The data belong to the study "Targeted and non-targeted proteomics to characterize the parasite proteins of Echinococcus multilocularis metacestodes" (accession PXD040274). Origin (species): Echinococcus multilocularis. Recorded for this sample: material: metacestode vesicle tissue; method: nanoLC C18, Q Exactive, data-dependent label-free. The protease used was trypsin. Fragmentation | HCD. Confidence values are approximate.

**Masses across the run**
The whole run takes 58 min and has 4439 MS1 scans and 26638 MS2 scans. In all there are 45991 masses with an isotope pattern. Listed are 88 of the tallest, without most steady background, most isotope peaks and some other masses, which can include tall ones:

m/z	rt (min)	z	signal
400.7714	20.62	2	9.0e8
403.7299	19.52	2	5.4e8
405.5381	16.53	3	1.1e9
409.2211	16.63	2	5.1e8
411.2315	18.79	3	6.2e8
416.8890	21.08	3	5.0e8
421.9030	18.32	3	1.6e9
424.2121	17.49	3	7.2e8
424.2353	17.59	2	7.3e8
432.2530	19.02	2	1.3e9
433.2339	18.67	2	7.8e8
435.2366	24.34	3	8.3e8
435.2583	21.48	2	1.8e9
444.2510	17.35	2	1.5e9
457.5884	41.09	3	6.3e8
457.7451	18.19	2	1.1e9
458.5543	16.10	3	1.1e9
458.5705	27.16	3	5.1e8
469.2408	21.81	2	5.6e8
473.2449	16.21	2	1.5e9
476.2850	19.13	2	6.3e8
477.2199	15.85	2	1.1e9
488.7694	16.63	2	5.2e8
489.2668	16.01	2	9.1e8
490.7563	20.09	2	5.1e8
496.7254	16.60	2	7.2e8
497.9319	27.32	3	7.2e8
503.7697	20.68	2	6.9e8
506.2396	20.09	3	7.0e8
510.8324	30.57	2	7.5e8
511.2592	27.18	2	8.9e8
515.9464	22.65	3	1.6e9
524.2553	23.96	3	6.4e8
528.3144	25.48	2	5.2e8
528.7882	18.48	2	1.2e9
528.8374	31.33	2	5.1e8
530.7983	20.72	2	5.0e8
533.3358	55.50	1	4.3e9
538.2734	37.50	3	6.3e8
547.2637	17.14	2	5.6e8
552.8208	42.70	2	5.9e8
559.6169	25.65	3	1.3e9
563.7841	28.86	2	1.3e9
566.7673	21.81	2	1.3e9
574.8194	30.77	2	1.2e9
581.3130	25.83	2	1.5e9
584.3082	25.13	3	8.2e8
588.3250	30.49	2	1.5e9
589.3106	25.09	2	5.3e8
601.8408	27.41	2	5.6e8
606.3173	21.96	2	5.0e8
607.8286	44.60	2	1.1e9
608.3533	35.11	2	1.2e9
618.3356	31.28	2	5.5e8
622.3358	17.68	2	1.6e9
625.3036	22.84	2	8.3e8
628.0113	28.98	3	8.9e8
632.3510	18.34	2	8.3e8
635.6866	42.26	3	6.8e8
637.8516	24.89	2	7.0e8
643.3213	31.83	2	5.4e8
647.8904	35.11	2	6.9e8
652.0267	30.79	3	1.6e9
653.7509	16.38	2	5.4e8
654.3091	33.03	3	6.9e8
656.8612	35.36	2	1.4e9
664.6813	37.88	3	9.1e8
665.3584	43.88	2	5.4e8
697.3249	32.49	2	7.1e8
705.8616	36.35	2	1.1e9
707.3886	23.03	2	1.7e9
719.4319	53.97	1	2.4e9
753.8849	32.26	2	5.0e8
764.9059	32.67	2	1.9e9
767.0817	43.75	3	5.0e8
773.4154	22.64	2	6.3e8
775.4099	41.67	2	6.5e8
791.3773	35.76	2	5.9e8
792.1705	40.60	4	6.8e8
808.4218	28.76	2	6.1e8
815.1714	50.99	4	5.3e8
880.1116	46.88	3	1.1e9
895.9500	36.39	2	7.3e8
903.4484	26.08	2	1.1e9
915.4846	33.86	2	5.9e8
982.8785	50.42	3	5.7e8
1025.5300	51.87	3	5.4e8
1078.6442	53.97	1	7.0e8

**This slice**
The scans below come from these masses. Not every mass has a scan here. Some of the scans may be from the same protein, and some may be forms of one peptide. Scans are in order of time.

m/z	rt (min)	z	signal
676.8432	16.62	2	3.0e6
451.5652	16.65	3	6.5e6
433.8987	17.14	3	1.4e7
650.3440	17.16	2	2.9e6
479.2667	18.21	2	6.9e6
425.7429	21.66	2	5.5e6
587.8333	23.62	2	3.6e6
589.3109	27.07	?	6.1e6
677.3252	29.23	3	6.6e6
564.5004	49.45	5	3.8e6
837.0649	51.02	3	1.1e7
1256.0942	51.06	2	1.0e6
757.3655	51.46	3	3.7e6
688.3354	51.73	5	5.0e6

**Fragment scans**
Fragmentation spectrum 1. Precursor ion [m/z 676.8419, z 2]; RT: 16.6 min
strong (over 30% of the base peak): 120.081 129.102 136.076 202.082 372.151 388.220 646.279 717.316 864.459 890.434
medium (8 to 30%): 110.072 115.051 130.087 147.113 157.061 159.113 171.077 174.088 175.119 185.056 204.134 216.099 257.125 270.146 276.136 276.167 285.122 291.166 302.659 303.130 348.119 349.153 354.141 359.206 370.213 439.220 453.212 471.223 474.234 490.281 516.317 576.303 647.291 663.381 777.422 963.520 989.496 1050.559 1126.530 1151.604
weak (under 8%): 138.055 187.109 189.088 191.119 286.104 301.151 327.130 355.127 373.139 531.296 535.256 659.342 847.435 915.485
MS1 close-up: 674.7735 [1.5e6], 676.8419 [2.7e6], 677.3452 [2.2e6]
Fragment annotation: 147.113 -> y1 +K; 204.134 -> y2 +G; 291.166 -> y3 +S; 388.220 -> y4 +P; 516.317 -> y5 +K; 663.381 -> y6 +F; 777.422 -> y7 +N; 864.459 -> y8 +S; 963.520 -> y9 +V; 1050.559 -> y10 +S; 1151.604 -> y11 +T; 576.303 -> y11^2; 202.082 -> b2 +SN; 303.130 -> b3 +T; 129.102 -> y1-H2O; 130.087 -> y1-NH3; 187.109 -> y2-NH3; 370.213 -> y4-H2O; 847.435 -> y8-NH3; 185.056 -> b2-NH3; 285.122 -> b3-H2O; 286.104 -> b3-NH3; 372.151 -> b4-H2O; 373.139 -> b4-NH3; 471.223 -> b5-H2O; 474.234 -> b9-H2O^2; 174.088 -> a2; 171.077 -> TS-H2O internal; 189.088 -> TS internal; 216.099 -> NT internal; 301.151 -> VSN internal; 349.153 -> SNF internal; 120.081 -> F immonium
Candidates:
- SNTSVSNFKPSGK [99%]

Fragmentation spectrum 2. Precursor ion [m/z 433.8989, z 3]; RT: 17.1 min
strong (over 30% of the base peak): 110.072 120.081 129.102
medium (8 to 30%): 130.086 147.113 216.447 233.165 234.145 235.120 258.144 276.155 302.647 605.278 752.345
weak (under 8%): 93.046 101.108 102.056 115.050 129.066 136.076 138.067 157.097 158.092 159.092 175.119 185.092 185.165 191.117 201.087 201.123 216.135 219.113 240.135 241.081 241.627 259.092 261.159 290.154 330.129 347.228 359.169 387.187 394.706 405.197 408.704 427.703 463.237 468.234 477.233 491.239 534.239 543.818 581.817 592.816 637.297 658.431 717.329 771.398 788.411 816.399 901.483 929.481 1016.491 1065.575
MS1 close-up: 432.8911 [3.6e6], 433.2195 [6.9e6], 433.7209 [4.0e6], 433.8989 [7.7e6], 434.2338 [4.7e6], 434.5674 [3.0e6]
Fragment annotation: 147.113 -> y1 +K; 234.145 -> y2 +S; 347.228 -> y3 +L; 1065.575 -> y9; 581.817 -> y10^2 +P; 235.120 -> b2 +HP; 427.703 -> b7^2; 477.233 -> b8^2 +V; 129.102 -> y1-H2O; 130.086 -> y1-NH3; 216.135 -> y2-H2O; 468.234 -> b8-H2O^2; 157.097 -> PS-CO internal; 185.092 -> PS internal; 201.123 -> LS internal; 717.329 -> PSNDRF internal; 101.108 -> K immonium; 110.072 -> H immonium; 120.081 -> F immonium
Candidates:
- HPSNDRFVLSK [99%]

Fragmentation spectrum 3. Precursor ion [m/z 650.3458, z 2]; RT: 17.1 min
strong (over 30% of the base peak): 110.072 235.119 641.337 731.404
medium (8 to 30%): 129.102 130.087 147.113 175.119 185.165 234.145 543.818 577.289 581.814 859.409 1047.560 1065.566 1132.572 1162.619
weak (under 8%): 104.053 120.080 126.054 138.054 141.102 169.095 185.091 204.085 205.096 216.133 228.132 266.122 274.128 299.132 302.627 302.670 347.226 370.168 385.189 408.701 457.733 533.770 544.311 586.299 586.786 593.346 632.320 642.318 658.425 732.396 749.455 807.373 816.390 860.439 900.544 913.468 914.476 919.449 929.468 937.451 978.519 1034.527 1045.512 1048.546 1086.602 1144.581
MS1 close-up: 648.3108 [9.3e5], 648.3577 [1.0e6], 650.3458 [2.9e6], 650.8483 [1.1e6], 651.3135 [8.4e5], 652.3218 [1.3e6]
Same neutral mass as scan 2, at another charge and at about the same time. Recurring here: that scan's b2, y1, y2, y3, y9 and y10^2.
Fragment annotation: 147.113 -> y1 +K; 234.145 -> y2 +S; 347.226 -> y3 +L; 749.455 -> y6 +RFV; 978.519 -> y8 +ND; 1065.566 -> y9 +S; 1162.619 -> y10 +P; 581.814 -> y10^2; 235.119 -> b2 +HP; 533.770 -> b9^2; 577.289 -> b10^2 +S; 129.102 -> y1-H2O; 130.087 -> y1-NH3; 216.133 -> y2-H2O; 1047.560 -> y9-H2O; 1048.546 -> b9-H2O; 641.337 -> prec-H2O^2; 185.091 -> PS internal; 299.132 -> PSN internal; 110.072 -> H immonium; 120.080 -> F immonium
Candidates:
- HPSNDRFVLSK [99%]

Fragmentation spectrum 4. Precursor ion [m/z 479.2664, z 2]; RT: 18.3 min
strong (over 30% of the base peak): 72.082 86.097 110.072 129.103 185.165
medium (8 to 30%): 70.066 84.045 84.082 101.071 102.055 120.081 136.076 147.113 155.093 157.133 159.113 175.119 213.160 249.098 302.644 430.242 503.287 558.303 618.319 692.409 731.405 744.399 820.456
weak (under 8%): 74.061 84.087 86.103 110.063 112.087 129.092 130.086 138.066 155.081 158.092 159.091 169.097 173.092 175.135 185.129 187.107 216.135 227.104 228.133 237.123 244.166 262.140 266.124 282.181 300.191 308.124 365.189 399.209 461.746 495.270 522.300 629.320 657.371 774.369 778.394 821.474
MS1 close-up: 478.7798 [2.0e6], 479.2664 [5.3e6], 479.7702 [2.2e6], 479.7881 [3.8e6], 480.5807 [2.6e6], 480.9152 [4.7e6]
Fragment annotation: 175.119 -> y1 +R; 522.300 -> y4 +AYI; 692.409 -> y6 +GI; 820.456 -> y7 +Q; 266.124 -> b2 +HQ; 158.092 -> y1-NH3; 249.098 -> b2-NH3; 84.045 -> Q-NH3 immonium; 86.097 -> L/I immonium; 101.071 -> Q immonium; 110.072 -> H immonium; 112.087 -> R-NH3 immonium; 136.076 -> Y immonium
Candidates:
- HQGIAYIR [95%]
Likely interfering peptide: VLSVQPGTR, charge 2, m/z 478.78; its peaks: 213.160 -> b2; 300.191 -> b3; 430.242 -> y4; 657.371 -> y6; 744.399 -> y7

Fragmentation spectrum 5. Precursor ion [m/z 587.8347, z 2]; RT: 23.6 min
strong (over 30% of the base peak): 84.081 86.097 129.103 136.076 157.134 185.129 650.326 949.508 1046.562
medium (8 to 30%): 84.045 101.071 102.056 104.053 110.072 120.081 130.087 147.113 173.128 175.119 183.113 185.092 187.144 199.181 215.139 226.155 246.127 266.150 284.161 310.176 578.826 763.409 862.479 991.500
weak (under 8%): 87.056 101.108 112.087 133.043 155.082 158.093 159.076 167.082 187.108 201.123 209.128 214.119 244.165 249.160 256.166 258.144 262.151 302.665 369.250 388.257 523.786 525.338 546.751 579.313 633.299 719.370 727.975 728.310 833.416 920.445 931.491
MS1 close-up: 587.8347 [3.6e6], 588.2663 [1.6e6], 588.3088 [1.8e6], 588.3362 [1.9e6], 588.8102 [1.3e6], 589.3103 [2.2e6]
Fragment annotation: 175.119 -> y1 +R; 262.151 -> y2 +S; 650.326 -> y6; 763.409 -> y7 +L; 862.479 -> y8 +V; 949.508 -> y9 +S; 1046.562 -> y10 +P; 523.786 -> y10^2; 226.155 -> b2 +KP; 525.338 -> b5 +SVL; 158.093 -> y1-NH3; 633.299 -> y6-NH3; 931.491 -> y9-H2O; 209.128 -> b2-NH3; 101.108 -> a1; 578.826 -> prec-H2O^2; 579.313 -> prec-NH3^2; 266.150 -> PSV-H2O internal; 284.161 -> PSV internal; 84.081 -> K-NH3 immonium; 86.097 -> L/I immonium; 112.087 -> R-NH3 immonium; 120.081 -> F immonium
Candidates:
- KPSVLPGFSSR [99%]
Likely interfering peptide: ALASNMAELQK, charge 2, m/z 588.31; its peaks: 147.113 -> y1; 185.129 -> b2; 256.166 -> b3; 388.257 -> y3; 833.416 -> y7; 920.445 -> y8

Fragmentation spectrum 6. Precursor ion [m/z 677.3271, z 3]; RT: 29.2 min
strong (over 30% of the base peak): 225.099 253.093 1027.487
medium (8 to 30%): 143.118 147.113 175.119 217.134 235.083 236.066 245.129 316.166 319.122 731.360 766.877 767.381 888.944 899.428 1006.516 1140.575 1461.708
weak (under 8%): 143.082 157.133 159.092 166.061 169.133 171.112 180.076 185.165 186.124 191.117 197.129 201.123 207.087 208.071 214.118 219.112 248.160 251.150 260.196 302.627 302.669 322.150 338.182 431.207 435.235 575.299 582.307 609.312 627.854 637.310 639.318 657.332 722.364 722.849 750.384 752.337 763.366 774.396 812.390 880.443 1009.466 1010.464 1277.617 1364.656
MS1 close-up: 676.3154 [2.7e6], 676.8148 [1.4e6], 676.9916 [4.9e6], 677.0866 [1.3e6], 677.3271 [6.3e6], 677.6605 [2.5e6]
Fragment annotation: 175.119 -> y1 +R; 338.182 -> y2 +Y; 582.307 -> y4 +ML; 812.390 -> y6 +TE; 899.428 -> y7 +S; 1027.487 -> y8 +Q; 1140.575 -> y9 +L; 1277.617 -> y10 +H; 639.318 -> y10^2; 1364.656 -> y11 +S; 1461.708 -> y12 +P; 731.360 -> y12^2; 766.877 -> y13^2 +A; 888.944 -> y15^2 +PF; 253.093 -> b2 +DH; 752.337 -> b7; 1009.466 -> y8-H2O; 1010.464 -> y8-NH3; 722.849 -> y12-NH3^2; 235.083 -> b2-H2O; 225.099 -> a2; 322.150 -> a3; 191.117 -> FA-CO internal; 217.134 -> PF-CO internal; 219.112 -> FA internal; 245.129 -> PF internal; 251.150 -> HL internal; 316.166 -> PFA internal; 435.235 -> PSHL internal; 637.310 -> PFAPSH internal; 767.381 -> y13^2 13C
Candidates:
- DHPFAPSHLQSTEMLYR selected as M+1 [99%]

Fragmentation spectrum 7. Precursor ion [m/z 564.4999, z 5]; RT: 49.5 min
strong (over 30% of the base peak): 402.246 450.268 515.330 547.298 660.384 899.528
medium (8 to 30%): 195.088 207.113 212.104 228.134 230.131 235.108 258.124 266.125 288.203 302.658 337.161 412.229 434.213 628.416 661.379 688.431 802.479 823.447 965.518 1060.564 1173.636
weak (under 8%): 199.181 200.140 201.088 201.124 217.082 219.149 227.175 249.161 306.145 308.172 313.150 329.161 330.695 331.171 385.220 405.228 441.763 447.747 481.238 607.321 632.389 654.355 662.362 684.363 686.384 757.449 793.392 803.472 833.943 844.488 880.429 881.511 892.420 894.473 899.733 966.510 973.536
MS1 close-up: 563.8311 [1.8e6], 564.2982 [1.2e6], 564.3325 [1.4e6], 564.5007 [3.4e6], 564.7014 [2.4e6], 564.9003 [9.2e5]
Fragment annotation: 288.203 -> y2 +LR; 402.246 -> y3 +N; 515.330 -> y4 +L; 628.416 -> y5 +L; 757.449 -> y6 +E; 844.488 -> y7 +S; 973.536 -> y8 +E; 1060.564 -> y9 +S; 1173.636 -> y10 +L; 684.363 -> y12^2 +GH; 833.943 -> y15^2 +AEV; 195.088 -> b2 +GH; 266.125 -> b3 +A; 337.161 -> b4 +A; 434.213 -> b5 +P; 547.298 -> b6 +I; 660.384 -> b7 +L; 330.695 -> b7^2; 823.447 -> b8 +Y; 412.229 -> b8^2; 894.473 -> b9 +A; 447.747 -> b9^2; 965.518 -> b10 +A; 385.220 -> y3-NH3; 632.389 -> a7; 199.181 -> IL-CO internal; 200.140 -> LN-CO internal; 201.088 -> AE internal; 201.124 -> LS internal; 207.113 -> YA-CO internal; 217.082 -> SE internal; 227.175 -> IL internal; 228.134 -> LN internal; 230.131 -> AW-CO internal; 235.108 -> YA internal; 258.124 -> AW internal; 306.145 -> YAA internal; 308.172 -> GHL internal; 329.161 -> AAW internal
Candidates:
- GHAAPILYAAWAEVGHLSESELLNLR selected as M+1 [99%]

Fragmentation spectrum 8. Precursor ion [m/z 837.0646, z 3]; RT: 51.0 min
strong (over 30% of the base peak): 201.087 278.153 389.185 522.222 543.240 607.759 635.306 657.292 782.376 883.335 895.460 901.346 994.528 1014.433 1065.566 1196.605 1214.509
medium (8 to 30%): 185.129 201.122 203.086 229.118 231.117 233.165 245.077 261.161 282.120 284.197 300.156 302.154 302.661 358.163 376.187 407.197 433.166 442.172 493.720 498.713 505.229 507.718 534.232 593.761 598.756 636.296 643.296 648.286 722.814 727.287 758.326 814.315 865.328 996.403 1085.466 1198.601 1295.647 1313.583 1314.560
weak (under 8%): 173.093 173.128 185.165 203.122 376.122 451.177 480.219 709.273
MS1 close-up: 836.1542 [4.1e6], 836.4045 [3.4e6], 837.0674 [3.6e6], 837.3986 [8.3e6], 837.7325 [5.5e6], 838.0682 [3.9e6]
Fragment annotation: 278.153 -> y2 +MK; 407.197 -> y3 +E; 522.222 -> y4 +D; 635.306 -> y5 +L; 782.376 -> y6 +F; 895.460 -> y7 +L; 994.528 -> y8 +V; 1065.566 -> y9 +A; 1196.605 -> y10 +M; 282.120 -> b3 +SGH; 480.219 -> b5 +PT; 727.287 -> b7 +SC(cam); 814.315 -> b8 +S; 901.346 -> b9 +S; 451.177 -> b9^2; 1014.433 -> b10 +I; 507.718 -> b10^2; 1085.466 -> b11 +A; 543.240 -> b11^2; 1214.509 -> b12 +E; 607.759 -> b12^2; 1313.583 -> b13 +V; 657.292 -> b13^2; 722.814 -> b14^2 +M; 758.326 -> b15^2 +A; 389.185 -> y3-H2O; 709.273 -> b7-H2O; 883.335 -> b9-H2O; 442.172 -> b9-H2O^2; 498.713 -> b10-H2O^2; 534.232 -> b11-H2O^2; 598.756 -> b12-H2O^2; 648.286 -> b13-H2O^2; 173.093 -> AE-CO internal; 173.128 -> SI-CO internal; 185.129 -> IA internal; 201.087 -> AE internal; 201.122 -> SI internal; 203.086 -> MA internal; 203.122 -> VM-CO internal; 229.118 -> EV internal; 231.117 -> VM internal; 233.165 -> LF-CO internal; 245.077 -> DE internal; 261.161 -> LF internal; 284.197 -> AVL internal; 300.156 -> AEV internal; 302.154 -> VMA internal; 358.163 -> LDE internal; 376.187 -> FLD internal; 505.229 -> FLDE internal
Candidates:
- SGHPTSC(cam)SSIAEVMAVLFLDEMK [99%]

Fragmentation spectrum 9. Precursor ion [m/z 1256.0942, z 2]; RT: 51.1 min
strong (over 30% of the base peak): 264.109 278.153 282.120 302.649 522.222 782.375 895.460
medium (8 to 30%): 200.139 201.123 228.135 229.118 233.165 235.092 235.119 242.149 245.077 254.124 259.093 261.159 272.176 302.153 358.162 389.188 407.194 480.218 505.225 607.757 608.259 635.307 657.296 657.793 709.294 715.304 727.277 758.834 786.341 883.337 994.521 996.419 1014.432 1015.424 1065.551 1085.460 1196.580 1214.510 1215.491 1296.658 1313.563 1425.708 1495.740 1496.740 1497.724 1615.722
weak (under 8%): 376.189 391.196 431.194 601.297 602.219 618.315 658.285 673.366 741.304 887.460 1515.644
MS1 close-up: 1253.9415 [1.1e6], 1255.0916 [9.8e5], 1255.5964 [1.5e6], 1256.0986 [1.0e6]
Fragment annotation: 278.153 -> y2 +MK; 407.194 -> y3 +E; 522.222 -> y4 +D; 635.307 -> y5 +L; 782.375 -> y6 +F; 895.460 -> y7 +L; 994.521 -> y8 +V; 1065.551 -> y9 +A; 1495.740 -> y13; 282.120 -> b3 +SGH; 480.218 -> b5 +PT; 727.277 -> b7 +SC(cam); 1014.432 -> b10 +SSI; 1085.460 -> b11 +A; 1214.510 -> b12 +E; 607.757 -> b12^2; 1313.563 -> b13 +V; 657.296 -> b13^2; 1515.644 -> b15 +MA; 389.188 -> y3-H2O; 264.109 -> b3-H2O; 883.337 -> b9-H2O; 996.419 -> b10-H2O; 254.124 -> a3; 201.123 -> SI internal; 229.118 -> EV internal; 233.165 -> LF-CO internal; 235.119 -> HP internal; 245.077 -> DE internal; 261.159 -> LF internal; 302.153 -> VMA internal; 358.162 -> LDE internal; 376.189 -> FLD internal; 431.194 -> AEVM internal; 505.225 -> FLDE internal; 608.259 -> b12^2 13C; 657.793 -> b13^2 13C; 1496.740 -> y13 13C
Candidates:
- SGHPTSC(cam)SSIAEVMAVLFLDEMK selected as M+2 [99%]

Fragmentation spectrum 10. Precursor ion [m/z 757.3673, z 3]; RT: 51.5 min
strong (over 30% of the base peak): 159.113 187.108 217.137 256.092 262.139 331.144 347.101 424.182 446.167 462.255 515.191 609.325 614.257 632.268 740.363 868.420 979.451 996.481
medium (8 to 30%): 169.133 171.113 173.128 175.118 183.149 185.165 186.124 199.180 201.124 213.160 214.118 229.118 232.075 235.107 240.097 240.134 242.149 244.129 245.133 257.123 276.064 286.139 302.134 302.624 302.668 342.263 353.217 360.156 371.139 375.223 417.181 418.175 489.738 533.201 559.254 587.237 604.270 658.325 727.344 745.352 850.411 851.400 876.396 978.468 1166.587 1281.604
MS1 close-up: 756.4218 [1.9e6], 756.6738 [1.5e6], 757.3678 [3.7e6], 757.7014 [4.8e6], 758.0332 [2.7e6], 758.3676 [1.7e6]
Fragment annotation: 262.139 -> y2 +DK; 375.223 -> y3 +I; 462.255 -> y4 +S; 609.325 -> y5 +F; 740.363 -> y6 +M; 868.420 -> y7 +Q; 996.481 -> y8 +Q; 1166.587 -> y10 +GL; 1281.604 -> y11 +D; 187.108 -> b2 +SV; 302.134 -> b3 +D; 533.201 -> b5 +C(cam)A; 632.268 -> b6 +V; 745.352 -> b7 +I; 876.396 -> b8 +M; 244.129 -> y2-H2O; 850.411 -> y7-H2O; 851.400 -> y7-NH3; 978.468 -> y8-H2O; 979.451 -> y8-NH3; 489.738 -> y8-H2O^2; 515.191 -> b5-H2O; 614.257 -> b6-H2O; 727.344 -> b7-H2O; 159.113 -> a2; 171.113 -> AV internal; 173.128 -> SI-CO internal; 185.165 -> VI-CO internal; 201.124 -> SI internal; 213.160 -> VI internal; 217.137 -> IM-CO internal; 229.118 -> LD internal; 232.075 -> C(cam)A internal; 235.107 -> FS internal; 242.149 -> LQ internal; 245.133 -> IM internal; 257.123 -> QQ internal; 276.064 -> DC(cam) internal; 286.139 -> LDG internal; 331.144 -> C(cam)AV internal; 347.101 -> DC(cam)A internal; 360.156 -> MLD internal; 417.181 -> MLDG internal; 446.167 -> VDC(cam)A internal
Candidates:
- SVDC(cam)AVIMLDGLQQMFSIDK [99%]

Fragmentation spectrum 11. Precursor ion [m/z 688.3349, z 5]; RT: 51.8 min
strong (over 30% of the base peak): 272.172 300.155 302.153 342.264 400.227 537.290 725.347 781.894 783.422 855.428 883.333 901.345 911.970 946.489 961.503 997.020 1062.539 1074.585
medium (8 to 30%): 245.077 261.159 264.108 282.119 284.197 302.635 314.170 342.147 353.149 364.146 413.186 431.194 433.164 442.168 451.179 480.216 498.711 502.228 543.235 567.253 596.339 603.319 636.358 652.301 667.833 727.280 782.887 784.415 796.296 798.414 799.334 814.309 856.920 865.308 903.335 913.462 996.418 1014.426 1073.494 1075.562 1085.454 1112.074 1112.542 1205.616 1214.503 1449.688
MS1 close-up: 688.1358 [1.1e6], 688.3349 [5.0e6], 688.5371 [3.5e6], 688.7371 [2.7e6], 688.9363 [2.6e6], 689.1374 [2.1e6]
Fragment annotation: 272.172 -> y2 +PR; 400.227 -> y3 +Q; 537.290 -> y4 +H; 636.358 -> y5 +V; 783.422 -> y6 +F; 946.489 -> y7 +Y; 1074.585 -> y8 +K; 1205.616 -> y9 +M; 603.319 -> y9^2; 667.833 -> y10^2 +E; 1449.688 -> y11 +D; 725.347 -> y11^2; 781.894 -> y12^2 +L; 855.428 -> y13^2 +F; 911.970 -> y14^2 +L; 961.503 -> y15^2 +V; 997.020 -> y16^2 +A; 1062.539 -> y17^2 +M; 1112.074 -> y18^2 +V; 282.119 -> b3 +SGH; 480.216 -> b5 +PT; 567.253 -> b6 +S; 727.280 -> b7 +C(cam); 364.146 -> b7^2; 814.309 -> b8 +S; 901.345 -> b9 +S; 451.179 -> b9^2; 1014.426 -> b10 +I; 1085.454 -> b11 +A; 543.235 -> b11^2; 1214.503 -> b12 +E; 264.108 -> b3-H2O; 796.296 -> b8-H2O; 883.333 -> b9-H2O; 442.168 -> b9-H2O^2; 996.418 -> b10-H2O; 498.711 -> b10-H2O^2; 245.077 -> DE internal; 261.159 -> LF internal; 284.197 -> AVL internal; 300.155 -> AEV internal; 302.153 -> VMA internal; 314.170 -> IAE internal; 431.194 -> AEVM internal
Candidates:
- SGHPTSC(cam)SSIAEVMAVLFLDEMKYFVHQPR selected as M+1 [99%]

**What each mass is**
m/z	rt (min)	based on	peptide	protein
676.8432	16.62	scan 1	SNTSVSNFKPSGK	SPRY domain containing protein (A0A068Y2B6)
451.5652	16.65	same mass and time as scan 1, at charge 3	SNTSVSNFKPSGK	SPRY domain containing protein (A0A068Y2B6)
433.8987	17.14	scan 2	HPSNDRFVLSK	transketolase (A0A077RCQ5)
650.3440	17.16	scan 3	HPSNDRFVLSK	transketolase (A0A077RCQ5)
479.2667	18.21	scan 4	HQGIAYIR	SPRY domain containing protein (A0A068Y2B6)
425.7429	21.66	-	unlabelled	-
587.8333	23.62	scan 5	KPSVLPGFSSR	SPRY domain containing protein (A0A068Y2B6)
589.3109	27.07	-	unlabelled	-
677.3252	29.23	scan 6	DHPFAPSHLQSTEMLYR selected as M+1	SPRY domain containing protein (A0A068Y2B6)
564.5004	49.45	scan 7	GHAAPILYAAWAEVGHLSESELLNLR selected as M+1	transketolase (A0A077RCQ5)
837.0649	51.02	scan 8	SGHPTSC(cam)SSIAEVMAVLFLDEMK	transketolase (A0A077RCQ5)
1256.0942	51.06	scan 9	SGHPTSC(cam)SSIAEVMAVLFLDEMK selected as M+2	transketolase (A0A077RCQ5)
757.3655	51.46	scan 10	SVDC(cam)AVIMLDGLQQMFSIDK	SPRY domain containing protein (A0A068Y2B6)
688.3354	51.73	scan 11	SGHPTSC(cam)SSIAEVMAVLFLDEMKYFVHQPR selected as M+1	transketolase (A0A077RCQ5)

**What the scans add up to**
- Scans 1, 4, 5, 6 and 10: 5 peptides of SPRY domain containing protein (A0A068Y2B6). These scans cover residues 132-164, 280-304 and 435-445 of its 1223 residues.
- Scans 2, 3, 7, 8, 9 and 11: 4 peptides of transketolase (EmuJ_000103100, A0A077RCQ5). These scans cover residues 28-94 of its 625 residues.